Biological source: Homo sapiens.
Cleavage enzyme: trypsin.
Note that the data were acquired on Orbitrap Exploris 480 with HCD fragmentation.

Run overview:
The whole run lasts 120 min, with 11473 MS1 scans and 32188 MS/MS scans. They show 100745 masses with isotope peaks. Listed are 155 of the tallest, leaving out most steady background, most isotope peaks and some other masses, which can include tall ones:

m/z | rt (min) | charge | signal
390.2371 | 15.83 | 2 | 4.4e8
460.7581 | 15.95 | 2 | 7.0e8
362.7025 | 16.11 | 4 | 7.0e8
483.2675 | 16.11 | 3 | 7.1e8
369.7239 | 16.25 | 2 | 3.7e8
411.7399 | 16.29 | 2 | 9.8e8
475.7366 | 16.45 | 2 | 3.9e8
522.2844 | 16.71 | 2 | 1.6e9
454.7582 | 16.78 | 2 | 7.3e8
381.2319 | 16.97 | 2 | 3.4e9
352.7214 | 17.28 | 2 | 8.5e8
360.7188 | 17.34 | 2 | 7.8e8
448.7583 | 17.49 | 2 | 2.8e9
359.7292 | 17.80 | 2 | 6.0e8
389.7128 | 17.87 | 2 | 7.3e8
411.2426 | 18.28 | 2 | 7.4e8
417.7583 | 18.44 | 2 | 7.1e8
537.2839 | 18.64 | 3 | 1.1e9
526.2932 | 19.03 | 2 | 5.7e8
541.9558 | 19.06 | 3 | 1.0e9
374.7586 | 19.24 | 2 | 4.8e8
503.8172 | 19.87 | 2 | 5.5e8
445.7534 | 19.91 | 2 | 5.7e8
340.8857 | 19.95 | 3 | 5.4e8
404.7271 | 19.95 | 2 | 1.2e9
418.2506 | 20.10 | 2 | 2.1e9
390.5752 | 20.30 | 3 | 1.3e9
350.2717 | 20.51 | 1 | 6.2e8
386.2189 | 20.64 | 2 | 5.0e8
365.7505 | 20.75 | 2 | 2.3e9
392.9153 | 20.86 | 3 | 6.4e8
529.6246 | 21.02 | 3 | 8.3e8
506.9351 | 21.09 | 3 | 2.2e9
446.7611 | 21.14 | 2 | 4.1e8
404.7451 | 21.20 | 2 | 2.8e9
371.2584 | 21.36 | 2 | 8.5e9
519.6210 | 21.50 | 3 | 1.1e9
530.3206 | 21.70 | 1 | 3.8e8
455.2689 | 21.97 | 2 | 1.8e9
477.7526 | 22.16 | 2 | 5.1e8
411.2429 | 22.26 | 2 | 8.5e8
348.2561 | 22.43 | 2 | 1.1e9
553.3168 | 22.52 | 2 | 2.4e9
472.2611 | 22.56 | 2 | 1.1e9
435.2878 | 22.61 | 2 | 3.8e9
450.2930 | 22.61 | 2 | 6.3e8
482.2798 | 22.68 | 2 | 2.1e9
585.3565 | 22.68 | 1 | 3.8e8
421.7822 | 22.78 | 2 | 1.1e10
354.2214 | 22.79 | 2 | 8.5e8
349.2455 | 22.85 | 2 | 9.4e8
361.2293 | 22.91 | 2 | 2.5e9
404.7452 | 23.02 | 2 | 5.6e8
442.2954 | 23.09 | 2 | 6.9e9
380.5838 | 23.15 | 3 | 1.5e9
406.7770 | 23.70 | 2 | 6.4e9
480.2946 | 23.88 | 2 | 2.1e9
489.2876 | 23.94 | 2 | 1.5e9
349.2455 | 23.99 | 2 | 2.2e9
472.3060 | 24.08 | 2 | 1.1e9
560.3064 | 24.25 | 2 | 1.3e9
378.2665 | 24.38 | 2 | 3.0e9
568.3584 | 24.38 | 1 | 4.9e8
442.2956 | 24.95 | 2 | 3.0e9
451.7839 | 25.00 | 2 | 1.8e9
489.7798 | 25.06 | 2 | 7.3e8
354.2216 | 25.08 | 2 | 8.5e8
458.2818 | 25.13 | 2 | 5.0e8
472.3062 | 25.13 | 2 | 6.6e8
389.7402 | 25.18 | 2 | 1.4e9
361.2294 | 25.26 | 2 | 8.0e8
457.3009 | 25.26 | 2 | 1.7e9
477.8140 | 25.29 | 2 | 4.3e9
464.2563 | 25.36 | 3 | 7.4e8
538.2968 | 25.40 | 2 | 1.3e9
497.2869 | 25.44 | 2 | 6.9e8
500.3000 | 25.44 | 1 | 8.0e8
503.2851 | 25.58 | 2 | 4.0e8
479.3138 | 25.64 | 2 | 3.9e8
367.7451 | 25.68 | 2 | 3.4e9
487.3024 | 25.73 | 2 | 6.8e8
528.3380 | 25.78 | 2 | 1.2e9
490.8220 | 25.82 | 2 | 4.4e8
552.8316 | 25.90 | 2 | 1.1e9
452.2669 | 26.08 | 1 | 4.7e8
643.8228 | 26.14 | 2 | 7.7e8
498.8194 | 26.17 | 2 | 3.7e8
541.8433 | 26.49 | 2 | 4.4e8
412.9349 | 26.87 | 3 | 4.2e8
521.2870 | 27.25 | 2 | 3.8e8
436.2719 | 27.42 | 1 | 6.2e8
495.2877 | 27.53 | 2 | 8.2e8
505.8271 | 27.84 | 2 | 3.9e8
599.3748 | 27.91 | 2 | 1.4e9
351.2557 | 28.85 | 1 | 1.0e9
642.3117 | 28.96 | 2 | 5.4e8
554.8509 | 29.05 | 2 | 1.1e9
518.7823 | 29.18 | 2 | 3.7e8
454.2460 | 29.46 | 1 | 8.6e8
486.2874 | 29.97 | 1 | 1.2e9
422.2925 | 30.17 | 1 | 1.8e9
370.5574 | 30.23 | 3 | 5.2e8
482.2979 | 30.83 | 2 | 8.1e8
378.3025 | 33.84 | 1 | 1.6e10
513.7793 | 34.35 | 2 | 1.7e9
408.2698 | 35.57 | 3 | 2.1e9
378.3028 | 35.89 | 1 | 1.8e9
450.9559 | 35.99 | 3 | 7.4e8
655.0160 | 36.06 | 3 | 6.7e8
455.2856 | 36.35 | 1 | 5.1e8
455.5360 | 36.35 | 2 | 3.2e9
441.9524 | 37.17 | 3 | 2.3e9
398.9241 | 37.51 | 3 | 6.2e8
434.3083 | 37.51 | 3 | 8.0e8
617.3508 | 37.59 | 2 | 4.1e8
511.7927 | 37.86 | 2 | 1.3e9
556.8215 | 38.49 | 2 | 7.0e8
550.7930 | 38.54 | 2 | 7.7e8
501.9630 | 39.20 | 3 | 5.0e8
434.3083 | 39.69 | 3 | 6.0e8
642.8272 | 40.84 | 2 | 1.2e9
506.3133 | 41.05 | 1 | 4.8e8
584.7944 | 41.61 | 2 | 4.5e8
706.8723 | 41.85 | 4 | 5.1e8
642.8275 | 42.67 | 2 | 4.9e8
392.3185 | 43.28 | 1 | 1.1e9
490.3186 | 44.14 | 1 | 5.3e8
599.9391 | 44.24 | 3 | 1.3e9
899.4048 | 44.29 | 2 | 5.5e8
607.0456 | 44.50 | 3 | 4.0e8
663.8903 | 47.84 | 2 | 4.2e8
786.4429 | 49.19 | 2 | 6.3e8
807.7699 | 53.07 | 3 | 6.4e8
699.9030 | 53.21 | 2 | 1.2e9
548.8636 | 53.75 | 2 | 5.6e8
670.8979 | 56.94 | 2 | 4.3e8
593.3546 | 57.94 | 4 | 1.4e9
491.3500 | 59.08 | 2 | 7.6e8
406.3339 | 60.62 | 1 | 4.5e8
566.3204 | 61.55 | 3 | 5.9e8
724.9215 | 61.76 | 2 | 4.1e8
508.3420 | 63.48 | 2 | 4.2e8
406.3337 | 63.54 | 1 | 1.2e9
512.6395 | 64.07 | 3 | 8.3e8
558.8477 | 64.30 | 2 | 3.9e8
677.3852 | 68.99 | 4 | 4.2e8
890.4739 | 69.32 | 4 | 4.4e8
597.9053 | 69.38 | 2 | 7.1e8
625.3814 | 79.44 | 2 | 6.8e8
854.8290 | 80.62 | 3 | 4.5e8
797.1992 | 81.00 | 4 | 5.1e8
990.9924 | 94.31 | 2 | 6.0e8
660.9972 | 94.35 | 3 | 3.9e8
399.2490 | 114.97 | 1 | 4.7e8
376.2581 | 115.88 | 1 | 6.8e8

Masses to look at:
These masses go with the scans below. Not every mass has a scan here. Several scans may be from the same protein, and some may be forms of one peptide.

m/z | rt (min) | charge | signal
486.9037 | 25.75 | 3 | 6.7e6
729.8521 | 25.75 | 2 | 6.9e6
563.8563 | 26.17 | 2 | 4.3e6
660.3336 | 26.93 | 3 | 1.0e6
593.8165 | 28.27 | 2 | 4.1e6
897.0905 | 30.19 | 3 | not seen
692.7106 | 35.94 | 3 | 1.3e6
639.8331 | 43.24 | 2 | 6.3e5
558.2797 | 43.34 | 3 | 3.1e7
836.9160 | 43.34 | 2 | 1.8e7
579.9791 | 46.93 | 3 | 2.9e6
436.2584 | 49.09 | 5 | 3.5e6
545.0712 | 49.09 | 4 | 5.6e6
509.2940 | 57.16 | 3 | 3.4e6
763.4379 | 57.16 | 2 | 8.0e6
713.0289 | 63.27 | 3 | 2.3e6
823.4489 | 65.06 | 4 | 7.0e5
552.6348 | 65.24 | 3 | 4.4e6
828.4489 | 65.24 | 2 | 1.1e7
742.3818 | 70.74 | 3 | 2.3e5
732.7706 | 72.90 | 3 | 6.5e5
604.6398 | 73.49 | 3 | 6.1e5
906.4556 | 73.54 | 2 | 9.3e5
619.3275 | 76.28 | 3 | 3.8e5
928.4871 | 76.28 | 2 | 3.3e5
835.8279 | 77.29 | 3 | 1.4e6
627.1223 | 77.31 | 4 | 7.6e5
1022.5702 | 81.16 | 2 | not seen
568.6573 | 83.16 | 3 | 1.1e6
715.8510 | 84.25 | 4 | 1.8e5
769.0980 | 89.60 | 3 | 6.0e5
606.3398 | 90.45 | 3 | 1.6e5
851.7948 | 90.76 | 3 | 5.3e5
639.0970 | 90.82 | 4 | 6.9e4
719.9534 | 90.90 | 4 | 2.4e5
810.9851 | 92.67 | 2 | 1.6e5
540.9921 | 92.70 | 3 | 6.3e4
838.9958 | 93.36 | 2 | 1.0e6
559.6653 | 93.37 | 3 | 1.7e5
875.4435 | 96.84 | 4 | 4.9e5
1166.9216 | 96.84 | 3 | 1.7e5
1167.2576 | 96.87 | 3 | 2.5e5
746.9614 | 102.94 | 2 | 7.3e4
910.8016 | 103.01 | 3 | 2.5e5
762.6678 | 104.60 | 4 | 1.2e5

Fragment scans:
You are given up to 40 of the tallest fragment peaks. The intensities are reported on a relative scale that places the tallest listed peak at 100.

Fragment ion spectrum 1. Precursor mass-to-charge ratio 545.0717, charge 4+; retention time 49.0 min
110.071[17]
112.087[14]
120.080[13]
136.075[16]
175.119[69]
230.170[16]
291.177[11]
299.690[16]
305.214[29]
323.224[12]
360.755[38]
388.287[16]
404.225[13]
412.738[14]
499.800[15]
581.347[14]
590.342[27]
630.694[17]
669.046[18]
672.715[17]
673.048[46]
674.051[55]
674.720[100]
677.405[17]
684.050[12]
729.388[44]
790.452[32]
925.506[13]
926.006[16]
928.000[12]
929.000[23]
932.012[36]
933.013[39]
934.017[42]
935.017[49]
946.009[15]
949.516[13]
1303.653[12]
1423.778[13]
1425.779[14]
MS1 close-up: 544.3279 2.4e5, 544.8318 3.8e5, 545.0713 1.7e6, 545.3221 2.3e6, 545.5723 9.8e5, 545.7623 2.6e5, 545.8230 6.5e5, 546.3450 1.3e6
Assignment: [TMTpro]-HRPELIEYDK[TMTpro]LR (99%)
Peak assignments: 110.07 -> imm(H), 112.09 -> imm(R-NH3), 136.08 -> imm(Y), 175.12 -> y1, 291.18 -> b2-NH3++, 299.69 -> b2++, 305.21 -> whole tag, 360.76 -> y3++, 404.23 -> b4-NH3++, 412.74 -> b4++, 499.80 -> y5++, 581.35 -> b2-NH3, 590.34 -> b7++, 630.69 -> b10+++, 677.41 -> y8++, 729.39 -> b9++, 790.45 -> y10++

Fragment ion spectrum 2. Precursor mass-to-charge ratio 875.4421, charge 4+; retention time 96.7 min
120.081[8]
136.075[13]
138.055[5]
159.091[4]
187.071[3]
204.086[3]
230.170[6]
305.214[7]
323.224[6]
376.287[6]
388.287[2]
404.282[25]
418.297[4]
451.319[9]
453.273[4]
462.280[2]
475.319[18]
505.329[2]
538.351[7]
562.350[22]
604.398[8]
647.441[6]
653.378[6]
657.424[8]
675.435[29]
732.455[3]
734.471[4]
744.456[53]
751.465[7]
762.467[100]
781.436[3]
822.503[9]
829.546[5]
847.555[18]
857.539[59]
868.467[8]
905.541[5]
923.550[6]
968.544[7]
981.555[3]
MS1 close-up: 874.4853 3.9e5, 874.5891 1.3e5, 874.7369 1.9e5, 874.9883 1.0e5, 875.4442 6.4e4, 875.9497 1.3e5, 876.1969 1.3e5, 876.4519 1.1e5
Assignment: [TMTpro]-ISVFATYSSGEGEPLTGDATTELSQDSK[TMTpro] (90%)
Peak assignments: 120.08 -> imm(F), 136.08 -> imm(Y), 305.21 -> whole tag, 418.30 -> b1, 451.32 -> y1, 505.33 -> b2, 538.35 -> y2, 604.40 -> b3, 653.38 -> y3, 751.47 -> b4, 781.44 -> y4, 822.50 -> b5, 868.47 -> y5, 905.54 -> b6-H2O, 923.55 -> b6, 981.56 -> y6

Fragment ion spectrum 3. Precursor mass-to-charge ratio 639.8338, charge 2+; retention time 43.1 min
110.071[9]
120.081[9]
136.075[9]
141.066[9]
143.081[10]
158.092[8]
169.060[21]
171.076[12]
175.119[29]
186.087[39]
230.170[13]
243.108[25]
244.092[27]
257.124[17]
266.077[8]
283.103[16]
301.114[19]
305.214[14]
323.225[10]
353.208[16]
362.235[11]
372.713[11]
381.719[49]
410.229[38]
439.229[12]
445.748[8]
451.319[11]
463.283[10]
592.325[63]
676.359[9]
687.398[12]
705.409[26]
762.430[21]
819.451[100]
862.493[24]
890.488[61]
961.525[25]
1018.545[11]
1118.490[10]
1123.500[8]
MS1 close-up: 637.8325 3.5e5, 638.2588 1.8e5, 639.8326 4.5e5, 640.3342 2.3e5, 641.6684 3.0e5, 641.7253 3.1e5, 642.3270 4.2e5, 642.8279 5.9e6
Assignment: [TMTpro]-GTELGGAAGQGG (99%)
Peak assignments: 143.08 -> int(AA), 158.09 -> int(GQ-CO), 186.09 -> int(GQ), 243.11 -> y3-H2O, 244.09 -> y3-NH3, 257.12 -> int(AGQ), 301.11 -> y4-NH3, 305.21 -> whole tag, 362.24 -> b1, 463.28 -> b2, 592.33 -> b3, 687.40 -> b4-H2O, 705.41 -> b4, 762.43 -> b5, 819.45 -> b6, 862.49 -> a7, 890.49 -> b7, 961.53 -> b8, 1018.55 -> b9

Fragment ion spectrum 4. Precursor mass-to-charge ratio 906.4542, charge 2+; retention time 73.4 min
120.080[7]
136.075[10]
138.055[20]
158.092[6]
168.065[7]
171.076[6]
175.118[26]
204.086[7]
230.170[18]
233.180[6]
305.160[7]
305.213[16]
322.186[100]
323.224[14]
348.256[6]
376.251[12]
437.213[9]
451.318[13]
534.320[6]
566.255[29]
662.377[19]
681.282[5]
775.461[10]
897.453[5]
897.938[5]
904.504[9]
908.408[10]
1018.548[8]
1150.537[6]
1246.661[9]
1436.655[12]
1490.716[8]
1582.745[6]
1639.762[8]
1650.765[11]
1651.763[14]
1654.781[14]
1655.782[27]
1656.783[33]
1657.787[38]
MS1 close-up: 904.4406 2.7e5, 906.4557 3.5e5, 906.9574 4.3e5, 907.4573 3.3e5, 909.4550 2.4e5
Assignment: [TMTpro]-AGTQIENIDEDFR (99%)
Peak assignments: 120.08 -> imm(F), 158.09 -> y1-NH3, 175.12 -> y1, 305.16 -> y2-NH3, 305.21 -> whole tag, 322.19 -> y2, 348.26 -> a1, 376.25 -> b1, 437.21 -> y3, 534.32 -> b3, 566.26 -> y4, 662.38 -> b4, 681.28 -> y5, 775.46 -> b5, 897.45 -> prec-H2O++, 897.94 -> prec-NH3++, 904.50 -> b6, 908.41 -> y7, 1018.55 -> b7, 1150.54 -> y9, 1246.66 -> b9, 1436.66 -> y12, 1490.72 -> b11

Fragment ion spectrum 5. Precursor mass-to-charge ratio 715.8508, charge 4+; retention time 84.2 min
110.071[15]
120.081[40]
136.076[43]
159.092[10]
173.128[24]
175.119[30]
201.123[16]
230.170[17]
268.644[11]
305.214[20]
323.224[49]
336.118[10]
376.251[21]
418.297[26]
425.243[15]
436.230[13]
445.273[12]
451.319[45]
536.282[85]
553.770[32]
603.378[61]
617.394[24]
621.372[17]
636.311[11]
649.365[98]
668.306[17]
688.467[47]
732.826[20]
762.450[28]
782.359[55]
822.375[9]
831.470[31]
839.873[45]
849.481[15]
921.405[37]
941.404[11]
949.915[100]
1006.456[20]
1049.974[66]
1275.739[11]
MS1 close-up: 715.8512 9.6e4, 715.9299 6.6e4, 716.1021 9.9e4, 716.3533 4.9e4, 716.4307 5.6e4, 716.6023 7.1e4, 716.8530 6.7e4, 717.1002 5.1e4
Assignment: [TMTpro]-AC[Carbamidomethyl]LISLGYDVENDRQGEAEFNR (99%)
Peak assignments: 120.08 -> imm(F), 136.08 -> imm(Y), 173.13 -> int(IS-CO), 175.12 -> y1, 201.12 -> int(IS), 305.21 -> whole tag, 336.12 -> int(GYD), 376.25 -> b1, 436.23 -> y3, 536.28 -> b2, 553.77 -> y9++, 621.37 -> a3, 636.31 -> y5, 649.37 -> b3, 668.31 -> y11++, 732.83 -> y12++, 762.45 -> b4, 782.36 -> y13++, 822.38 -> y7, 831.47 -> b5-H2O, 839.87 -> y14++, 849.48 -> b5, 921.41 -> y15++, 941.40 -> y16-NH3++, 949.92 -> y16++, 1006.46 -> y17++, 1049.97 -> y18++

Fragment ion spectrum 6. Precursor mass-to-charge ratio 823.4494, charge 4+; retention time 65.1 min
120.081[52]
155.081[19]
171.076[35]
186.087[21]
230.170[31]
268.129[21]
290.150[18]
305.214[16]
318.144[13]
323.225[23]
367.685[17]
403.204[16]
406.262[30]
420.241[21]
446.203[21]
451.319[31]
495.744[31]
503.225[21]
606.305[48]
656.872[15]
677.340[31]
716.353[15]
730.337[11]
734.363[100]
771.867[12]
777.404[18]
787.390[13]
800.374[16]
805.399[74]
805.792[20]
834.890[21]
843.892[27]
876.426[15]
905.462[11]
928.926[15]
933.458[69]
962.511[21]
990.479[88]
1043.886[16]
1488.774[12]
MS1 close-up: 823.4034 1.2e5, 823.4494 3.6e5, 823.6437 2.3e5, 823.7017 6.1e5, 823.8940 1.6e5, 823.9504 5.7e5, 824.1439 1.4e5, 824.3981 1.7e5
Assignment: [TMTpro]-TPEEDVK[TMTpro]EVEVDRSETSTSLK[TMTpro] (60%)
Peak assignments: 305.21 -> whole tag, 406.26 -> b1, 451.32 -> y1, 656.87 -> y9++, 805.79 -> y16+++, 876.43 -> b5, 962.51 -> y20+++

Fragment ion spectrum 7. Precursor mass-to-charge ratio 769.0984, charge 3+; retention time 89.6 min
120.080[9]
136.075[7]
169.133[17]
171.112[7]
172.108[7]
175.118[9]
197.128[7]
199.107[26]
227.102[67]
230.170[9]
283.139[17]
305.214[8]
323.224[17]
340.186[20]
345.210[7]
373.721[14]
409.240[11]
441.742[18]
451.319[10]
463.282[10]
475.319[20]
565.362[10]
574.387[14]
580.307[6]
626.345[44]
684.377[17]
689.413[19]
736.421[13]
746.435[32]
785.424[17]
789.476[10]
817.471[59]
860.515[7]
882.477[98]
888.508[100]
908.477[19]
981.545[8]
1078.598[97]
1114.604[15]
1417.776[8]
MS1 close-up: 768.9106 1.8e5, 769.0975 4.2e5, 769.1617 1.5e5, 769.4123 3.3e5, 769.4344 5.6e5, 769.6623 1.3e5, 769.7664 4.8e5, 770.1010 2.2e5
Assignment: [TMTpro]-GIVN[Deamidated]GAAPELPVPTGGPAVGAR (99%)
Peak assignments: 169.13 -> int(PV-CO), 171.11 -> int(AV), 175.12 -> y1, 197.13 -> int(PV), 199.11 -> int(PT), 227.10 -> int(PE), 283.14 -> int(GGPA), 305.21 -> whole tag, 340.19 -> int(PEL), 441.74 -> y10++, 475.32 -> b2, 574.39 -> b3, 684.38 -> y8, 689.41 -> b4, 746.44 -> b5, 785.42 -> y9, 789.48 -> a6, 817.47 -> b6, 860.52 -> a7, 882.48 -> y10, 888.51 -> b7, 981.55 -> y11, 1078.60 -> y12, 1114.60 -> b9, 1417.78 -> y15

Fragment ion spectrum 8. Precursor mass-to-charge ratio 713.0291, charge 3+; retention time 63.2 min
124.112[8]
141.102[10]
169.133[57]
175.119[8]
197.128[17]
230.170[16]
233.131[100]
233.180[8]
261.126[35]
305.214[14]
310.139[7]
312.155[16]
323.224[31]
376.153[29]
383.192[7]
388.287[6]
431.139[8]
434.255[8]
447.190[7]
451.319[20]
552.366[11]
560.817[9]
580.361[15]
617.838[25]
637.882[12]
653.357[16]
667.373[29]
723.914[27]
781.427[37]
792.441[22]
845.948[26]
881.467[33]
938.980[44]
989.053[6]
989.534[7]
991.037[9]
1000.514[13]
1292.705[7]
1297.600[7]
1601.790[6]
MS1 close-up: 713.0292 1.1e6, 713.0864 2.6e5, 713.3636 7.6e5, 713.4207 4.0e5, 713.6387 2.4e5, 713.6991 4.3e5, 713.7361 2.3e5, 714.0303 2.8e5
Assignment: M[Oxidation]LDAEDIVNTARPDEK[TMTpro] (99%)
Peak assignments: 197.13 -> b2-CH4SO, 233.13 -> a2, 261.13 -> b2, 305.21 -> whole tag, 312.16 -> b3-CH4SO, 376.15 -> b3, 383.19 -> b4-CH4SO, 431.14 -> int(DAED), 447.19 -> b4, 451.32 -> y1, 560.82 -> y7++, 580.36 -> y2, 617.84 -> y8++, 667.37 -> y9++, 723.91 -> y10++, 781.43 -> y11++, 792.44 -> y4, 845.95 -> y12++, 881.47 -> y13++, 938.98 -> y14++

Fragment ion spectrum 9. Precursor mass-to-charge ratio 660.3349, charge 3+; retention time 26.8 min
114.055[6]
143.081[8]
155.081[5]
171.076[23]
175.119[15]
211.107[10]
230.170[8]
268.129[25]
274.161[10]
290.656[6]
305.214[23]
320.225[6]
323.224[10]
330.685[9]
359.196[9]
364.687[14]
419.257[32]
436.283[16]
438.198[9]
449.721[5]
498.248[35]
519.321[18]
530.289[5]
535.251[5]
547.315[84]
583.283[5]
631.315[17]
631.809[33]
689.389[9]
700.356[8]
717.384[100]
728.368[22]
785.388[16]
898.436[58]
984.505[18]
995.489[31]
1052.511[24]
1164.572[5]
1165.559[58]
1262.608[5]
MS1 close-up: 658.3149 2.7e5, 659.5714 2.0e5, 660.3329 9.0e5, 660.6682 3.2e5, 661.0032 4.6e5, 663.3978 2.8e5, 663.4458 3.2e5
Assignment: [TMTpro]-NQP[Oxidation]GPP[Oxidation]GPP[Oxidation]GPP[Oxidation]GSAGAR (75%)
Peak assignments: 143.08 -> int(P[Oxidation]G-CO), 155.08 -> int(GP), 171.08 -> int(P[Oxidation]G), 175.12 -> y1, 211.11 -> int(PP[Oxidation]), 268.13 -> int(P[Oxidation]GP), 305.21 -> whole tag, 364.69 -> y8++, 419.26 -> b1, 438.20 -> int(P[Oxidation]GPP[Oxidation]G), 449.72 -> y10++, 498.25 -> y11++, 519.32 -> a2, 530.29 -> b2-NH3, 535.25 -> int(P[Oxidation]GPP[Oxidation]GP), 547.32 -> b2, 583.28 -> y13++, 631.32 -> y7, 631.81 -> y14++, 689.39 -> a4, 700.36 -> b4-NH3, 717.38 -> b4, 728.37 -> y8, 785.39 -> y9, 898.44 -> y10, 984.51 -> b7, 995.49 -> y11, 1052.51 -> y12, 1165.56 -> y13, 1262.61 -> y14

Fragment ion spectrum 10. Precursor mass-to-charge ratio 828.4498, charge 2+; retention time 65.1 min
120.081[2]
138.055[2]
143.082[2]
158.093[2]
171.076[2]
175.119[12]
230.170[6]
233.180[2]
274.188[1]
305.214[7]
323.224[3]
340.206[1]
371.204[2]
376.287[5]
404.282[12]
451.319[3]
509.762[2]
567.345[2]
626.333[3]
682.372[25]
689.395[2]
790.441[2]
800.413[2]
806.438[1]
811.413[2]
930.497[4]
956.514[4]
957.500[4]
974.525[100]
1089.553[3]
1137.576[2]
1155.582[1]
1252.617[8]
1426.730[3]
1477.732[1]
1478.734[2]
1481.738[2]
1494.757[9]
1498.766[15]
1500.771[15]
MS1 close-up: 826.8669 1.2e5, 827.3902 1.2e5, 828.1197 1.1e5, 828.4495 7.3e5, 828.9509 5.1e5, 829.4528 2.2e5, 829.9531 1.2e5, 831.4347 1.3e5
Assignment: [TMTpro]-VYDPSTSTLNVR (99%)
Peak assignments: 158.09 -> y1-NH3, 175.12 -> y1, 274.19 -> y2, 305.21 -> whole tag, 371.20 -> y3-NH3, 376.29 -> a1, 404.28 -> b1, 567.35 -> b2, 682.37 -> b3, 689.40 -> y6, 790.44 -> y7, 956.51 -> y9-H2O, 957.50 -> y9-NH3, 974.53 -> y9, 1089.55 -> y10, 1137.58 -> b8-H2O, 1155.58 -> b8, 1252.62 -> y11

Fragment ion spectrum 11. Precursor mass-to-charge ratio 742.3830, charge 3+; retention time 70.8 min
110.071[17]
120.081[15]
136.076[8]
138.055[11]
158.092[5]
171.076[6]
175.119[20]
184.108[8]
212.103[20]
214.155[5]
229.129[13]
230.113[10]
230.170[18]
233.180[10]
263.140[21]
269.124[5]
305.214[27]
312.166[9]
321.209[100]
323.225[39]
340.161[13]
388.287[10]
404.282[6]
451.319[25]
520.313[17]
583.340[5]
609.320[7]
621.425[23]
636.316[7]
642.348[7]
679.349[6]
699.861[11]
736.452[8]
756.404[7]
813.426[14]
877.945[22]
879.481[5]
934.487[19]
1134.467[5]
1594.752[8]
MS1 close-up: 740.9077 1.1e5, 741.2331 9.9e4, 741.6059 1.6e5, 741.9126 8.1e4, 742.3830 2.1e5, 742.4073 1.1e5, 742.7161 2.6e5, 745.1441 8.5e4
Assignment: AGTQIENIDEDFRDGLK[TMTpro] (99%)
Peak assignments: 120.08 -> imm(F), 212.10 -> b3-H2O, 230.11 -> b3, 305.21 -> whole tag, 340.16 -> b4-H2O, 451.32 -> y1, 520.31 -> y6++, 621.43 -> y3, 642.35 -> y8++, 699.86 -> y9++, 736.45 -> y4, 756.40 -> y10++, 813.43 -> y11++, 877.95 -> y12++, 934.49 -> y13++

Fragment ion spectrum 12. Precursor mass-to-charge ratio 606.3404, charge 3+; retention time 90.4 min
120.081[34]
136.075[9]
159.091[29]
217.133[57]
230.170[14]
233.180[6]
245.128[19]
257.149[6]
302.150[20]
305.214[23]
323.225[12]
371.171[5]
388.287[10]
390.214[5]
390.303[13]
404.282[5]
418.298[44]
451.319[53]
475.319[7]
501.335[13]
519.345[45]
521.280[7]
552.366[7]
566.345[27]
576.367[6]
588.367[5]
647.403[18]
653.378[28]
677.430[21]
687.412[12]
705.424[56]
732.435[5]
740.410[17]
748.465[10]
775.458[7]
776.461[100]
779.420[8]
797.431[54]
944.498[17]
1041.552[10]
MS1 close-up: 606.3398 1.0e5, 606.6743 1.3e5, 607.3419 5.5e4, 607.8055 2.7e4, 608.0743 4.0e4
Assignment: [TMTpro]-ITWAPFGSSDK[TMTpro] (99%)
Peak assignments: 120.08 -> imm(F), 159.09 -> imm(W), 217.13 -> int(PF-CO), 245.13 -> int(PF), 302.15 -> int(PFG), 305.21 -> whole tag, 390.21 -> y5-H2O++, 390.30 -> a1, 418.30 -> b1, 451.32 -> y1, 501.34 -> b2-H2O, 519.35 -> b2, 521.28 -> y7++, 566.35 -> y2, 653.38 -> y3, 677.43 -> a3, 687.41 -> b3-H2O, 705.42 -> b3, 740.41 -> y4, 748.47 -> a4, 776.46 -> b4, 779.42 -> y5-H2O, 797.43 -> y5, 944.50 -> y6, 1041.55 -> y7

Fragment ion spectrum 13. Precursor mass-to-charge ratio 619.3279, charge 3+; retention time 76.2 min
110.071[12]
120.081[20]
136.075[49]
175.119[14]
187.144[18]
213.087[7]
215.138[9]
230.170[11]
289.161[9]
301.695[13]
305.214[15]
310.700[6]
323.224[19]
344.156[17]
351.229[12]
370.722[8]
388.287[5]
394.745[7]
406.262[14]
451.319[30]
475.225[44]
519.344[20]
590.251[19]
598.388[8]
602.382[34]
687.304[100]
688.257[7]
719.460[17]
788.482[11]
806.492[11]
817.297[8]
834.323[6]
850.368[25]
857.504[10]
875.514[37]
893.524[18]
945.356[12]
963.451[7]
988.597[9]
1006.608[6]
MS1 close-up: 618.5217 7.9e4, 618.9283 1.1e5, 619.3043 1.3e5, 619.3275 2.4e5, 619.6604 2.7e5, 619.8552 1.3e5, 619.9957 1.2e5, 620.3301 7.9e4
Assignment: [TMTpro]-TITVSSLYPDGEGGR (99%)
Peak assignments: 136.08 -> imm(Y), 175.12 -> y1, 187.14 -> int(IT-CO), 213.09 -> int(PD), 215.14 -> int(IT), 289.16 -> y3, 305.21 -> whole tag, 344.16 -> y7++, 406.26 -> b1, 475.23 -> y5, 519.34 -> b2, 590.25 -> y6, 602.38 -> b3-H2O, 687.30 -> y7, 719.46 -> b4, 788.48 -> b5-H2O, 806.49 -> b5, 850.37 -> y8, 875.51 -> b6-H2O, 893.52 -> b6, 963.45 -> y9, 988.60 -> b7-H2O, 1006.61 -> b7

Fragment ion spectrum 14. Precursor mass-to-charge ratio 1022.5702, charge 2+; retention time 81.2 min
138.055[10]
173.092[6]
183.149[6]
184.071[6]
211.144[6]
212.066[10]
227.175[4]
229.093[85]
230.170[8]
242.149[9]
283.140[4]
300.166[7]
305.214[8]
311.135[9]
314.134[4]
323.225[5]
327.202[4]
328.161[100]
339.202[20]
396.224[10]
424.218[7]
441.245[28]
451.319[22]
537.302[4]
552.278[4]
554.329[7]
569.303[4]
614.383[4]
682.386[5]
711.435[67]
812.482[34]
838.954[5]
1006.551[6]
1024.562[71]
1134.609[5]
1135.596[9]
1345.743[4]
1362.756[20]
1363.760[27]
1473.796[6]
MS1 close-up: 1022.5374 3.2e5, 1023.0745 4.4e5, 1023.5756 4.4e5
Assignment: NNVILQPLQPDTPYK[TMTpro] (99%)
Peak assignments: 183.15 -> int(PL-CO), 211.14 -> int(PL), 212.07 -> b2-NH3, 227.18 -> int(IL), 229.09 -> b2, 242.15 -> int(LQ), 300.17 -> a3, 305.21 -> whole tag, 311.14 -> b3-NH3, 314.13 -> int(PDT), 327.20 -> int(NVI), 328.16 -> b3, 339.20 -> int(LQP), 424.22 -> b4-NH3, 441.25 -> b4, 451.32 -> y1, 537.30 -> b5-NH3, 554.33 -> b5, 614.38 -> y2, 682.39 -> b6, 711.44 -> y3, 812.48 -> y4, 1006.55 -> y6-H2O, 1024.56 -> y6, 1134.61 -> y7-H2O, 1135.60 -> y7-NH3, 1362.76 -> y9, 1363.76 -> y9 M+1, 1473.80 -> y10-NH3

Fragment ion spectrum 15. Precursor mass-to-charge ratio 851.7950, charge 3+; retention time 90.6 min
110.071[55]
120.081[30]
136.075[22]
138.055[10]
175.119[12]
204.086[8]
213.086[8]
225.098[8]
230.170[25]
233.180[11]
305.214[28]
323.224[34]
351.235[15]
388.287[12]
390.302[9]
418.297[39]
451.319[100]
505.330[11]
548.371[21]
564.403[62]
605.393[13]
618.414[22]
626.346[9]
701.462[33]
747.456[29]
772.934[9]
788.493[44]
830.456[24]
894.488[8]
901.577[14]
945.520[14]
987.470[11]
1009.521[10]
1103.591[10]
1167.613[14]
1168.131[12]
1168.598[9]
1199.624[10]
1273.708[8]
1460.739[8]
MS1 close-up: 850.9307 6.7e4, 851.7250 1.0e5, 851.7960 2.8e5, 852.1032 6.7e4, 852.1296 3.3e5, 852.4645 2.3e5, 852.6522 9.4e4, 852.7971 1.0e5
Assignment: [TMTpro]-ISIEM[Oxidation]N[Deamidated]GTLEDQLSHLK[TMTpro] (99%)
Peak assignments: 110.07 -> imm(H), 225.10 -> int(SH), 305.21 -> whole tag, 351.24 -> y3++, 390.30 -> a1, 418.30 -> b1, 451.32 -> y1, 505.33 -> b2, 564.40 -> y2, 618.41 -> b3, 701.46 -> y3, 747.46 -> b4, 772.93 -> y11++, 788.49 -> y4, 830.46 -> prec-CH4SO+++, 894.49 -> b5, 901.58 -> y5, 945.52 -> b6-CH4SO, 1009.52 -> b6, 1103.59 -> b8-CH4SO, 1273.71 -> y8, 1460.74 -> b11-CH4SO

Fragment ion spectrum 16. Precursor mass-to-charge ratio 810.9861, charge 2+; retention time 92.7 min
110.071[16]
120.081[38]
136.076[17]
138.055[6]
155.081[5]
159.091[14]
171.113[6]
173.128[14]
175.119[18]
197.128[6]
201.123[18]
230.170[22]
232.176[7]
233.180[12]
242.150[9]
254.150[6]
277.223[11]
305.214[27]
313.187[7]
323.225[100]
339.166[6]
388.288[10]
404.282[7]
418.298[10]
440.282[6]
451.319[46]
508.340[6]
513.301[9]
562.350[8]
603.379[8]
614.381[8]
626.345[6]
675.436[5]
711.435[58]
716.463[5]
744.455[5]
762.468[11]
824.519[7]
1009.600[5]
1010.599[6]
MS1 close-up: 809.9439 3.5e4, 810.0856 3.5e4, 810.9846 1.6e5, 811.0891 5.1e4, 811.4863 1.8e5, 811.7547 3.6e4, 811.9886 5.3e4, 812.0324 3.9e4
Assignment: SLLQAVANLPYK[TMTpro] (99%)
Peak assignments: 136.08 -> imm(Y), 173.13 -> a2, 201.12 -> b2, 242.15 -> int(AVA), 305.21 -> whole tag, 313.19 -> int(LQA), 451.32 -> y1, 513.30 -> b5, 614.38 -> y2, 711.44 -> y3, 824.52 -> y4, 1009.60 -> y6, 1010.60 -> y6 M+1

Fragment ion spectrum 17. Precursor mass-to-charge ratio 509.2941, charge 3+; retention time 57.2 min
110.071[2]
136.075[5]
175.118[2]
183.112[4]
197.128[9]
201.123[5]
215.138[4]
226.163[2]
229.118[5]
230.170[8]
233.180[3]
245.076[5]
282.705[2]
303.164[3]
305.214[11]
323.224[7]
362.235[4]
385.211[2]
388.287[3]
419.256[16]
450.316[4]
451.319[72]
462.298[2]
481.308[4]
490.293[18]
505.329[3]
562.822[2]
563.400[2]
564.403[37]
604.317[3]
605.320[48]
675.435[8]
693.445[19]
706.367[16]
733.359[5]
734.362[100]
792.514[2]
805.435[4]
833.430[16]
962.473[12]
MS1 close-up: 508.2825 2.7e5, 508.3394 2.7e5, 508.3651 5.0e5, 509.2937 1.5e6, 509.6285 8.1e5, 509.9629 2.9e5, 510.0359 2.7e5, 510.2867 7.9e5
Assignment: [TMTpro]-NADEVELK[TMTpro] (99%)
Peak assignments: 201.12 -> int(EV-CO), 226.16 -> y1++, 229.12 -> int(EV), 245.08 -> int(DE), 282.71 -> y2++, 305.21 -> whole tag, 419.26 -> b1, 451.32 -> y1, 462.30 -> a2, 490.29 -> b2, 564.40 -> y2, 605.32 -> b3, 675.44 -> y3-H2O, 693.45 -> y3, 706.37 -> a4, 734.36 -> b4, 792.51 -> y4, 805.44 -> a5, 833.43 -> b5, 962.47 -> b6

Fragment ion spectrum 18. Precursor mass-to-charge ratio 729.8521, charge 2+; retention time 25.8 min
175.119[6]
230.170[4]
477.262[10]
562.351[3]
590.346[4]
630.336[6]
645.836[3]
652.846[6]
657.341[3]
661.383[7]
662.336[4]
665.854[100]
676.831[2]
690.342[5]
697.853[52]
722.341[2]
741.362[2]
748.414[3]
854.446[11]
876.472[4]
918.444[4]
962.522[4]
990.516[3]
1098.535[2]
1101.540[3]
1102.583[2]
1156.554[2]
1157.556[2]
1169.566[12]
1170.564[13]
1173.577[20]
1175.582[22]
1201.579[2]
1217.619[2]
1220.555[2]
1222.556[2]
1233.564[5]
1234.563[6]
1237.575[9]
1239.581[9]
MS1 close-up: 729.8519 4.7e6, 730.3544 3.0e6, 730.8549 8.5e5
Assignment: [TMTpro]-GDIASQNM[Oxidation]M[Oxidation]R (90%)
Peak assignments: 175.12 -> y1, 477.26 -> b2, 562.35 -> a3, 590.35 -> b3, 661.38 -> b4, 697.85 -> prec-CH4SO++, 748.41 -> b5, 876.47 -> b6, 918.44 -> y8-CH4SO, 962.52 -> a7, 990.52 -> b7

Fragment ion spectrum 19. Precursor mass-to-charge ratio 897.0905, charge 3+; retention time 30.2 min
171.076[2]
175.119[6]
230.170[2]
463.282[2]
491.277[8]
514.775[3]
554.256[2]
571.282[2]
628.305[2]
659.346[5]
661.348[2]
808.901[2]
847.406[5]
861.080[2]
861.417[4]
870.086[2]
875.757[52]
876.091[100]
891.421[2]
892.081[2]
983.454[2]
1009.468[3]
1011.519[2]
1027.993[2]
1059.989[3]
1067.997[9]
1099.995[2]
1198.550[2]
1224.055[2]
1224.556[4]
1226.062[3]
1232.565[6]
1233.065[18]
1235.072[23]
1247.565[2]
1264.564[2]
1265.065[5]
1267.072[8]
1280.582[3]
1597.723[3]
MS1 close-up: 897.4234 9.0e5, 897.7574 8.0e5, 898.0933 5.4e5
Assignment: [TMTpro]-GEP[Oxidation]GPGGRP[Oxidation]GFP[Oxidation]GTP[Oxidation]GM[Oxidation]QGPP[Oxidation]GER (35%)
Peak assignments: 175.12 -> y1, 463.28 -> a2, 491.28 -> b2, 514.78 -> b8++, 554.26 -> y5-NH3, 571.28 -> y5, 628.31 -> y6, 661.35 -> b4, 808.90 -> b14++, 875.76 -> prec-CH4SO+++, 876.09 -> prec-CH4SO+++ M+1, 891.42 -> prec-NH3+++, 1009.47 -> y10-CH4SO, 1011.52 -> b8-NH3, 1059.99 -> b19++, 1068.00 -> y22-CH4SO++, 1100.00 -> y22++, 1280.58 -> y13-CH4SO, 1597.72 -> y16-CH4SO

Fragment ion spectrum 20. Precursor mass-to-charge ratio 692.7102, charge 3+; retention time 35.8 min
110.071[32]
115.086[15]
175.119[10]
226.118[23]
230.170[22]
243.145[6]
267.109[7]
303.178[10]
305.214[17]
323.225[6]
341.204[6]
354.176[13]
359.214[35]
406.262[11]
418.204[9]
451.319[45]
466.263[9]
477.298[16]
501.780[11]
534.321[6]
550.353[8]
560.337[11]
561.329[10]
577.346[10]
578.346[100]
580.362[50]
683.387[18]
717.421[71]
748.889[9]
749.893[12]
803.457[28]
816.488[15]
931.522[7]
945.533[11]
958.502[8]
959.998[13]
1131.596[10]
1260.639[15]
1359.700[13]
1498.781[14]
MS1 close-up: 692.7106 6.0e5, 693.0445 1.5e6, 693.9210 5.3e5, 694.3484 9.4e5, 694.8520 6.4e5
Assignment: [TMTpro]-TATPQQAQ[Deamidated]EVHEK[TMTpro] (99%)
Peak assignments: 110.07 -> imm(H), 226.12 -> int(PQ), 267.11 -> int(HE), 305.21 -> whole tag, 354.18 -> int(PQQ), 359.21 -> y3++, 406.26 -> b1, 451.32 -> y1, 477.30 -> b2, 550.35 -> a3, 560.34 -> b3-H2O, 578.35 -> b3, 580.36 -> y2, 717.42 -> y3, 748.89 -> b11++, 749.89 -> y10++, 803.46 -> b5, 816.49 -> y4, 931.52 -> b6, 945.53 -> y5, 1131.60 -> b8, 1260.64 -> b9, 1359.70 -> b10, 1498.78 -> y10

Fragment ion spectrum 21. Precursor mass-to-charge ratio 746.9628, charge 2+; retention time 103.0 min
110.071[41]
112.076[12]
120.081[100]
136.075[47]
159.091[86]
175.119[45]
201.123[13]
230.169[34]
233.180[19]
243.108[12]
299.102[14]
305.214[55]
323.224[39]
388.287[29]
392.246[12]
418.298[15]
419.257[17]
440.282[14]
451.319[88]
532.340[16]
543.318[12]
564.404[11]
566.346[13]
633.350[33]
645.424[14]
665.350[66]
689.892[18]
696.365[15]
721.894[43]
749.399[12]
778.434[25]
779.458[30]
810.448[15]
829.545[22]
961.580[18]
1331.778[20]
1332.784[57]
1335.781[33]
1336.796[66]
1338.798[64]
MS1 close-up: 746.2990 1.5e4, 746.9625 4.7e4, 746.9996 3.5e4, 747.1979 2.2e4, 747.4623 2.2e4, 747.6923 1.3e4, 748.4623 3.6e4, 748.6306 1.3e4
Assignment: [TMTpro]-NIILAFAGTLR (98%)
Peak assignments: 120.08 -> imm(F), 175.12 -> y1, 305.21 -> whole tag, 419.26 -> b1, 532.34 -> b2, 645.42 -> b3, 829.55 -> b5, 961.58 -> y9

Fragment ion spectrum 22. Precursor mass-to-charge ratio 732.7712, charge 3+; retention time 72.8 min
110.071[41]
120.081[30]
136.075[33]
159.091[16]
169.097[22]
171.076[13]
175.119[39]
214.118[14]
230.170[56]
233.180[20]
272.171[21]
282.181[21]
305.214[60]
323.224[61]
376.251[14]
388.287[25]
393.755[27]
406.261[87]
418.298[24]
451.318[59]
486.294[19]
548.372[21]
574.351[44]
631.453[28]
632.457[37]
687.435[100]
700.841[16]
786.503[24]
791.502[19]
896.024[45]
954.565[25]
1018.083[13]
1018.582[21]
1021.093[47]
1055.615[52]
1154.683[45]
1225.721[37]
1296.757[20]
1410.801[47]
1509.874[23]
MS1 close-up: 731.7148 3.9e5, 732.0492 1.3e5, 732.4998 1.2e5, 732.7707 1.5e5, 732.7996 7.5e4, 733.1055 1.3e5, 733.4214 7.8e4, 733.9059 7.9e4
Assignment: [TMTpro]-TPALVNAAVTYSK[TMTpro]PR (99%)
Peak assignments: 136.08 -> imm(Y), 169.10 -> int(PA), 175.12 -> y1, 214.12 -> int(VN), 272.17 -> y2, 282.18 -> int(PAL), 305.21 -> whole tag, 406.26 -> b1, 574.35 -> b3, 687.44 -> b4, 786.50 -> b5, 791.50 -> y4, 896.02 -> y14++, 954.57 -> y5, 1055.62 -> y6, 1154.68 -> y7, 1225.72 -> y8, 1296.76 -> y9, 1410.80 -> y10, 1509.87 -> y11

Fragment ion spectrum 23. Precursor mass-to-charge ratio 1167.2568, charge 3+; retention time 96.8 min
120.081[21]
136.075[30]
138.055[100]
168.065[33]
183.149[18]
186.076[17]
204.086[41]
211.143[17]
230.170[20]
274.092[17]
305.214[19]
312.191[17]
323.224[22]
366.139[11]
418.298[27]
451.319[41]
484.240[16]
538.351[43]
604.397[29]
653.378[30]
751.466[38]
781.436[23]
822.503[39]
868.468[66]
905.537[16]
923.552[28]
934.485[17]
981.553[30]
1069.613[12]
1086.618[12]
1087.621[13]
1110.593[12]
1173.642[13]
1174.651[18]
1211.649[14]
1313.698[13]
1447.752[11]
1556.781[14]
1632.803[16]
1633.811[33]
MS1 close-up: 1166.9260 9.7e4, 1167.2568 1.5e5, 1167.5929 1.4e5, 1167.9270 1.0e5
Assignment: [TMTpro]-ISVFATYSSGEGEPLTGDATTELSQDSK[TMTpro] picked at isotope +1 (99%)
Peak assignments: 120.08 -> imm(F), 136.08 -> imm(Y), 183.15 -> int(PL-CO), 211.14 -> int(PL), 305.21 -> whole tag, 312.19 -> int(PLT), 418.30 -> b1, 451.32 -> y1, 484.24 -> int(PLTGD), 538.35 -> y2, 604.40 -> b3, 653.38 -> y3, 751.47 -> b4, 781.44 -> y4, 822.50 -> b5, 868.47 -> y5, 905.54 -> b6-H2O, 923.55 -> b6, 981.55 -> y6, 1086.62 -> b7, 1087.62 -> b7 M+1, 1110.59 -> y7, 1173.64 -> b8, 1174.65 -> b8 M+1, 1211.65 -> y8, 1632.80 -> b13, 1633.81 -> b13 M+1

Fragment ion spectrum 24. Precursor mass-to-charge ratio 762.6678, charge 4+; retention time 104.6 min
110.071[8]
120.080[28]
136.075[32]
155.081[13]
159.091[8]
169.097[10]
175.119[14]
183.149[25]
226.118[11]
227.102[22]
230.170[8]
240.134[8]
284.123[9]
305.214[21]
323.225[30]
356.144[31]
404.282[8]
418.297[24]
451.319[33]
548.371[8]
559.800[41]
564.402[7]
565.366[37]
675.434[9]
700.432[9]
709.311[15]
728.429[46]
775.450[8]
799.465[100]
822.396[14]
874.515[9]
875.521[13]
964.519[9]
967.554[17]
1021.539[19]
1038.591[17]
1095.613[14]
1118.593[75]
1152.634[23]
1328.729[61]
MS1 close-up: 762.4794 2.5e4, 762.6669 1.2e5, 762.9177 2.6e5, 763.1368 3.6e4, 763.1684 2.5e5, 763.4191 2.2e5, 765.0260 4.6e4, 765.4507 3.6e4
Assignment: [TMTpro]-LFYAPAAGGPEELVPIPGNTNYAILR (99%)
Peak assignments: 120.08 -> imm(F), 136.08 -> imm(Y), 155.08 -> int(GP), 169.10 -> int(AP), 175.12 -> y1, 227.10 -> int(PE), 240.13 -> int(APA), 284.12 -> int(GPE), 305.21 -> whole tag, 356.14 -> int(PEE), 418.30 -> b1, 559.80 -> y10++, 565.37 -> b2, 700.43 -> a3, 728.43 -> b3, 799.47 -> b4, 964.52 -> y8, 967.55 -> b6, 1021.54 -> y9, 1038.59 -> b7, 1095.61 -> b8, 1118.59 -> y10, 1152.63 -> b9, 1328.73 -> y12

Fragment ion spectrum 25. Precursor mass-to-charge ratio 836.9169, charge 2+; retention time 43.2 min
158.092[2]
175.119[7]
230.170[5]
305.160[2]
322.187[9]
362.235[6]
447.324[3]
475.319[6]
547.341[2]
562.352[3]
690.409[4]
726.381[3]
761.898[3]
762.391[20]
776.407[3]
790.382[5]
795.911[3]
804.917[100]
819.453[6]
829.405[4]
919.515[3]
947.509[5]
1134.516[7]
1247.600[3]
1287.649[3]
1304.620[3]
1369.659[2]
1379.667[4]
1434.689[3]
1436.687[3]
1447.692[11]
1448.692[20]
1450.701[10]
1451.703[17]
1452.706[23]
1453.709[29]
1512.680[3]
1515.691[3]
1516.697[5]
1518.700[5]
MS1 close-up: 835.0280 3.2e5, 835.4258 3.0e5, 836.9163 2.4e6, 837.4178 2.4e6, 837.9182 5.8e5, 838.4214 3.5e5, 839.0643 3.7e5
Assignment: [TMTpro]-GISQEQM[Oxidation]QEFR (90%)
Peak assignments: 158.09 -> y1-NH3, 175.12 -> y1, 305.16 -> y2-NH3, 322.19 -> y2, 362.24 -> b1, 447.32 -> a2, 475.32 -> b2, 562.35 -> b3, 690.41 -> b4, 790.38 -> y6-CH4SO, 804.92 -> prec-CH4SO++, 819.45 -> b5, 919.52 -> a6, 947.51 -> b6, 1134.52 -> y9-CH4SO, 1247.60 -> y10-CH4SO, 1287.65 -> b9-CH4SO

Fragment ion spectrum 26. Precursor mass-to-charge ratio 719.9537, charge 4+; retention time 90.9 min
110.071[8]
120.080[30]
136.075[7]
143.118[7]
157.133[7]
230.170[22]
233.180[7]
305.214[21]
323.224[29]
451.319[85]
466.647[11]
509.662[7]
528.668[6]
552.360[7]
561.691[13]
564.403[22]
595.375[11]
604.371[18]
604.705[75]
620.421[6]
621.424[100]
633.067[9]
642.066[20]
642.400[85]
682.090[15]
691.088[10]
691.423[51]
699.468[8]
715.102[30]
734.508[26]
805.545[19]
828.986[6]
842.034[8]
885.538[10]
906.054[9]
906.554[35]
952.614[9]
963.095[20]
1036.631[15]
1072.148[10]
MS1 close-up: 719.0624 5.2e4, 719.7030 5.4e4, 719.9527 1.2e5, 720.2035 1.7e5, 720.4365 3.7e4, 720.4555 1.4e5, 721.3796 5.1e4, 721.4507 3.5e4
Assignment: [TMTpro]-K[TMTpro]LK[TMTpro]DEGVELFAIGIK[TMTpro] (99%)
Peak assignments: 120.08 -> imm(F), 305.21 -> whole tag, 451.32 -> y1, 466.65 -> b4+++, 509.66 -> b5+++, 528.67 -> b6+++, 561.69 -> b7+++, 564.40 -> y2, 604.71 -> b8+++, 621.42 -> y3, 642.40 -> b9+++, 691.42 -> b10+++, 699.47 -> b4++, 715.10 -> b11+++, 734.51 -> y4, 805.55 -> y5, 842.03 -> b7++, 906.55 -> b8++, 952.61 -> y6, 963.10 -> b9++, 1036.63 -> b10++, 1072.15 -> b11++

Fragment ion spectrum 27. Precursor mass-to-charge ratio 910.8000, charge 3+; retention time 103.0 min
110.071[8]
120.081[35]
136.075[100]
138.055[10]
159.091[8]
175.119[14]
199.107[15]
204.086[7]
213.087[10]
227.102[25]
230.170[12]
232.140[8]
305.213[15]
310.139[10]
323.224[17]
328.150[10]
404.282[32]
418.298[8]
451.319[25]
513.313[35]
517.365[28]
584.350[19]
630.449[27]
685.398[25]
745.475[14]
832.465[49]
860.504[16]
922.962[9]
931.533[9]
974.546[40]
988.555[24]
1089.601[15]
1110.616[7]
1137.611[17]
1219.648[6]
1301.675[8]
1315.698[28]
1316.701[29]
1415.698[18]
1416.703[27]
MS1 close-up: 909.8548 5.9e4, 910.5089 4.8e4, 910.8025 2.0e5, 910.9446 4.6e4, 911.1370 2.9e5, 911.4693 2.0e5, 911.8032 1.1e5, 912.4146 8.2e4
Assignment: [TMTpro]-VLLN[Deamidated]DGGYYDPETGVFTAPLAGR (99%)
Peak assignments: 120.08 -> imm(F), 136.08 -> imm(Y), 175.12 -> y1, 199.11 -> int(PE-CO), 213.09 -> int(DP), 227.10 -> int(PE), 232.14 -> y2, 305.21 -> whole tag, 310.14 -> int(PET-H2O), 328.15 -> int(PET), 404.28 -> b1, 513.31 -> y5, 517.37 -> b2, 584.35 -> y6, 630.45 -> b3, 685.40 -> y7, 745.48 -> b4, 832.47 -> y8, 860.50 -> b5, 931.53 -> y9, 974.55 -> b7, 988.56 -> y10, 1089.60 -> y11, 1137.61 -> b8, 1315.70 -> y13, 1316.70 -> y13 M+1, 1415.70 -> b10, 1416.70 -> b10 M+1

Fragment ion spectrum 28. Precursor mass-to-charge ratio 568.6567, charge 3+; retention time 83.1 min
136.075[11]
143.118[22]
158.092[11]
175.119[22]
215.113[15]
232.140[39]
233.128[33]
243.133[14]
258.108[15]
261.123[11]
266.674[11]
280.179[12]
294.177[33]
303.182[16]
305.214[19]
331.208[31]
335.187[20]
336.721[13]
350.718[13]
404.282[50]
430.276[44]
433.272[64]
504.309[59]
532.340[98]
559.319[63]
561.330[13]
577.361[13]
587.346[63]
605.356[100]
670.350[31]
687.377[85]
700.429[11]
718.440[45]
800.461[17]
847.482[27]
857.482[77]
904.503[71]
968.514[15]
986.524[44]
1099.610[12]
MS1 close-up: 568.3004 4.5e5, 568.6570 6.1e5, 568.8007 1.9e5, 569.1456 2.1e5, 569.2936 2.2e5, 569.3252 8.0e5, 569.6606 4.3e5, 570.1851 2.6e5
Assignment: [TMTpro]-QATLEGLQEVVGR (99%)
Peak assignments: 158.09 -> y1-NH3, 175.12 -> y1, 215.11 -> y2-NH3, 232.14 -> y2, 243.13 -> int(LE), 258.11 -> int(QE), 305.21 -> whole tag, 331.21 -> y3, 335.19 -> y6-H2O++, 430.28 -> y4, 433.27 -> b1, 504.31 -> b2, 559.32 -> y5, 577.36 -> a3, 587.35 -> b3-H2O, 605.36 -> b3, 670.35 -> y6-NH3, 687.38 -> y6, 700.43 -> b4-H2O, 718.44 -> b4, 800.46 -> y7, 847.48 -> b5, 857.48 -> y8, 904.50 -> b6, 968.51 -> y9-H2O, 986.52 -> y9, 1099.61 -> y10

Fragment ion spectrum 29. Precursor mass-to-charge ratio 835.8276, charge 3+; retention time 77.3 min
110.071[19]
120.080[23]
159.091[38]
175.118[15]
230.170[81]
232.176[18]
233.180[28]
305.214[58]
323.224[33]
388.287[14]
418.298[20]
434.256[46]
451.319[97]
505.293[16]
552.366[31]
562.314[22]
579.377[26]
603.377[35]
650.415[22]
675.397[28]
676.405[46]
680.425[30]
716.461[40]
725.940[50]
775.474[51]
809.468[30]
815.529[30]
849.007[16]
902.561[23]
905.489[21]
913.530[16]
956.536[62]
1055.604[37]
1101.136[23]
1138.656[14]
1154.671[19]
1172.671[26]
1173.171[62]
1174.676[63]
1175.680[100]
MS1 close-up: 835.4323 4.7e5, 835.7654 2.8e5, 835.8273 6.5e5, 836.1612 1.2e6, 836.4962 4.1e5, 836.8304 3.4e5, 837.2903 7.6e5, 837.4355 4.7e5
Assignment: [TMTpro]-EAGITE[Methyl]K[TMTpro]VVFEQTK[TMTpro] (90%)
Peak assignments: 120.08 -> imm(F), 305.21 -> whole tag, 434.26 -> b1, 451.32 -> y1, 505.29 -> b2, 552.37 -> y2, 562.31 -> b3, 675.40 -> b4, 676.41 -> b7++, 680.43 -> y3, 725.94 -> b8++, 775.47 -> b9++, 809.47 -> y4, 849.01 -> b10++, 913.53 -> b11++, 956.54 -> y5, 1055.60 -> y6, 1154.67 -> y7

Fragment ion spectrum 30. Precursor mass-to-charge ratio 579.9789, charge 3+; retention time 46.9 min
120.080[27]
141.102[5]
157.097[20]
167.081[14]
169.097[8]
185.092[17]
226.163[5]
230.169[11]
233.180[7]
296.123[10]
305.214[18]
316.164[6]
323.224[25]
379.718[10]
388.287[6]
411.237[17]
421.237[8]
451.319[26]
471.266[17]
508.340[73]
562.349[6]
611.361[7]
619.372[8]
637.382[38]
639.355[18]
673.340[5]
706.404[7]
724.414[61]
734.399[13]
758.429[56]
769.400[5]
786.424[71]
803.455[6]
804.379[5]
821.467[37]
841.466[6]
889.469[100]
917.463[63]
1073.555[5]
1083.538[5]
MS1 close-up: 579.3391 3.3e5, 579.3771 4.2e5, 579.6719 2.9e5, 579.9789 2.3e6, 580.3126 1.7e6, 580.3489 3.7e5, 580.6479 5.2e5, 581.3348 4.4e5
Assignment: LSNRPAFMPSEGK[TMTpro] (90%); alternatively ISNRPAFMPSEGK[TMTpro] (10%)
The I/L forms fit the peaks equally well.
Peak assignments (top candidate): 120.08 -> imm(F), 141.10 -> int(PA-CO), 157.10 -> int(PS-CO), 167.08 -> int(PS-H2O), 169.10 -> int(PA), 185.09 -> int(PS), 226.16 -> y1++, 305.21 -> whole tag, 316.16 -> int(PAF), 411.24 -> y5++, 451.32 -> y1, 471.27 -> b4, 508.34 -> y2, 611.36 -> a6, 619.37 -> y3-H2O, 637.38 -> y3, 639.36 -> b6, 706.40 -> y4-H2O, 724.41 -> y4, 758.43 -> a7, 769.40 -> y11++, 786.42 -> b7, 803.46 -> y5-H2O, 821.47 -> y5, 889.47 -> a8, 917.46 -> b8, 1083.54 -> b10-H2O

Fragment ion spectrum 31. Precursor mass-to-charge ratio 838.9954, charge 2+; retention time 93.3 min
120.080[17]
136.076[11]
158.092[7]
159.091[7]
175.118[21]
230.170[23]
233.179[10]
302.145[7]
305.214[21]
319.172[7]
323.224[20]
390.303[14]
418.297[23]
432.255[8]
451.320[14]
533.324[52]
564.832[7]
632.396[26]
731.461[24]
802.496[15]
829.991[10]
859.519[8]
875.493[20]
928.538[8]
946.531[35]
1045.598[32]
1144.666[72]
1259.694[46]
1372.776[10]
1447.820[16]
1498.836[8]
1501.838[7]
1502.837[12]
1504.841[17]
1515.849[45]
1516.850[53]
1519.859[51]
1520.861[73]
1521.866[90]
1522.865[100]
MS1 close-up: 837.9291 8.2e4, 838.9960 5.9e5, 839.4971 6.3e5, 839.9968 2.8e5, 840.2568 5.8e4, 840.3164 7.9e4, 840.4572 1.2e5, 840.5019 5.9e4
Assignment: [TMTpro]-LDVVAGSVTVLSGR (99%)
Peak assignments: 158.09 -> y1-NH3, 175.12 -> y1, 302.15 -> y3-NH3, 305.21 -> whole tag, 319.17 -> y3, 390.30 -> a1, 418.30 -> b1, 432.26 -> y4, 533.32 -> b2, 632.40 -> b3, 731.46 -> b4, 802.50 -> b5, 829.99 -> prec-H2O++, 859.52 -> b6, 875.49 -> y9, 928.54 -> b7-H2O, 946.53 -> y10, 1045.60 -> y11, 1144.67 -> y12, 1259.69 -> y13

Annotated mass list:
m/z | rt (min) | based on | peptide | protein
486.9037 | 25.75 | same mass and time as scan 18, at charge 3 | [TMTpro]-GDIASQNM[Oxidation]M[Oxidation]R | COL12A1
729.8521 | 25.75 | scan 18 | [TMTpro]-GDIASQNM[Oxidation]M[Oxidation]R | COL12A1
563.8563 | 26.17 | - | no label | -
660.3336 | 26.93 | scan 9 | [TMTpro]-NQP[Oxidation]GPP[Oxidation]GPP[Oxidation]GPP[Oxidation]GSAGAR (uncertain) | COL12A1, if the peptide is right
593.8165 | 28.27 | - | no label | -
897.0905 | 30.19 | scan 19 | [TMTpro]-GEP[Oxidation]GPGGRP[Oxidation]GFP[Oxidation]GTP[Oxidation]GM[Oxidation]QGPP[Oxidation]GER (only a guess) | COL12A1, if the peptide is right
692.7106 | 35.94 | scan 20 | [TMTpro]-TATPQQAQ[Deamidated]EVHEK[TMTpro] | TPI1
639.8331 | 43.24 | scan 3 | [TMTpro]-GTELGGAAGQGG | EMILIN1
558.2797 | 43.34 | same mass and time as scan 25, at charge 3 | [TMTpro]-GISQEQM[Oxidation]QEFR | ACTN4
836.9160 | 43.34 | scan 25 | [TMTpro]-GISQEQM[Oxidation]QEFR | ACTN4
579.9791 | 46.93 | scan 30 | LSNRPAFMPSEGK[TMTpro] | ACTN4 (or a close relative)
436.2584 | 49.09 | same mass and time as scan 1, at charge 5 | [TMTpro]-HRPELIEYDK[TMTpro]LR | ACTN4
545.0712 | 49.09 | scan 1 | [TMTpro]-HRPELIEYDK[TMTpro]LR | ACTN4
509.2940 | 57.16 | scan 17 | [TMTpro]-NADEVELK[TMTpro] | COL12A1
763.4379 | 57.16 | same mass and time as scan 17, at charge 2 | [TMTpro]-NADEVELK[TMTpro] | COL12A1
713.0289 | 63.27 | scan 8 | M[Oxidation]LDAEDIVNTARPDEK[TMTpro] | ACTN4
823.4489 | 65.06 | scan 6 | [TMTpro]-TPEEDVK[TMTpro]EVEVDRSETSTSLK[TMTpro] (uncertain) | COL12A1, if the peptide is right
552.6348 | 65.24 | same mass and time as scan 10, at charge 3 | [TMTpro]-VYDPSTSTLNVR | COL12A1
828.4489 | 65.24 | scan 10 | [TMTpro]-VYDPSTSTLNVR | COL12A1
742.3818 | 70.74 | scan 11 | AGTQIENIDEDFRDGLK[TMTpro] | ACTN4
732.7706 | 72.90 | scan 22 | [TMTpro]-TPALVNAAVTYSK[TMTpro]PR | ATP5MG
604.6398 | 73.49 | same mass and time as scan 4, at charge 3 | [TMTpro]-AGTQIENIDEDFR | ACTN4
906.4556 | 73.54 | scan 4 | [TMTpro]-AGTQIENIDEDFR | ACTN4
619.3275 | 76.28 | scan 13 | [TMTpro]-TITVSSLYPDGEGGR | COL12A1
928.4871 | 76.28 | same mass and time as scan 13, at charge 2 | [TMTpro]-TITVSSLYPDGEGGR | COL12A1
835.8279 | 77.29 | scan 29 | [TMTpro]-EAGITE[Methyl]K[TMTpro]VVFEQTK[TMTpro] | TPI1
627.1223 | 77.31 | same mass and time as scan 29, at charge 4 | [TMTpro]-EAGITE[Methyl]K[TMTpro]VVFEQTK[TMTpro] | TPI1
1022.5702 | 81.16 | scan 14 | NNVILQPLQPDTPYK[TMTpro] | COL12A1
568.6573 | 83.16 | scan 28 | [TMTpro]-QATLEGLQEVVGR | EMILIN1
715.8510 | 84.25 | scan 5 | [TMTpro]-AC[Carbamidomethyl]LISLGYDVENDRQGEAEFNR | ACTN4
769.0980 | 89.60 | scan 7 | [TMTpro]-GIVN[Deamidated]GAAPELPVPTGGPAVGAR | ATP6V1B2
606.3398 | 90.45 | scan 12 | [TMTpro]-ITWAPFGSSDK[TMTpro] | COL12A1
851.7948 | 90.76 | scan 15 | [TMTpro]-ISIEM[Oxidation]N[Deamidated]GTLEDQLSHLK[TMTpro] | ACTN4
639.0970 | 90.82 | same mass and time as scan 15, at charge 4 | [TMTpro]-ISIEM[Oxidation]N[Deamidated]GTLEDQLSHLK[TMTpro] | ACTN4
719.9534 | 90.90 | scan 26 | [TMTpro]-K[TMTpro]LK[TMTpro]DEGVELFAIGIK[TMTpro] | COL12A1
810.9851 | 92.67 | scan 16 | SLLQAVANLPYK[TMTpro] | COL12A1
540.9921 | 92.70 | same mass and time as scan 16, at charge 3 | SLLQAVANLPYK[TMTpro] | COL12A1
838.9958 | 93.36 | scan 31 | [TMTpro]-LDVVAGSVTVLSGR | EMILIN1
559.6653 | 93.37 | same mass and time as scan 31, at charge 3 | [TMTpro]-LDVVAGSVTVLSGR | EMILIN1
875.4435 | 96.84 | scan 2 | [TMTpro]-ISVFATYSSGEGEPLTGDATTELSQDSK[TMTpro] | COL12A1
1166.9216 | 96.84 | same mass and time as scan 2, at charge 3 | [TMTpro]-ISVFATYSSGEGEPLTGDATTELSQDSK[TMTpro] | COL12A1
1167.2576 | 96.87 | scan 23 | [TMTpro]-ISVFATYSSGEGEPLTGDATTELSQDSK[TMTpro] picked at isotope +1 | COL12A1
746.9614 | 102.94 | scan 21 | [TMTpro]-NIILAFAGTLR | AGL
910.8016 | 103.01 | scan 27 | [TMTpro]-VLLN[Deamidated]DGGYYDPETGVFTAPLAGR | EMILIN1
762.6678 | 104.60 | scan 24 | [TMTpro]-LFYAPAAGGPEELVPIPGNTNYAILR | COL12A1

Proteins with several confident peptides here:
- Scans 1, 4, 5, 8, 11, 15, 25 and 30: 8 peptides of Alpha-actinin-4 (ACTN4, O43707). These scans cover residues 67-83, 205-216, 240-255, 366-378, 675-691, 761-771 and 792-813 of its 911 residues. 1 of the peptides could also come from a close relative.
- Scans 2, 10, 12, 13, 14, 16, 17, 18, 23, 24 and 26: 10 peptides of Collagen alpha-1(XII) chain (COL12A1, Q99715). These scans cover residues 973-1000, 1261-1272, 1322-1344, 1687-1697, 1820-1834, 1852-1863, 1876-1901, 2078-2092 and 2896-2905 of its 3063 residues. Scans 6, 9 and 19 may belong here too.
- Scans 3, 27, 28 and 31: 4 peptides of EMILIN-1 (EMILIN1, Q9Y6C2). These scans cover residues 369-382, 384-395, 529-541 and 892-914 of its 1016 residues.
- Scans 20 and 29: 2 peptides of Triosephosphate isomerase (TPI1, P60174). These scans cover residues 136-149 and 176-188 of its 249 residues.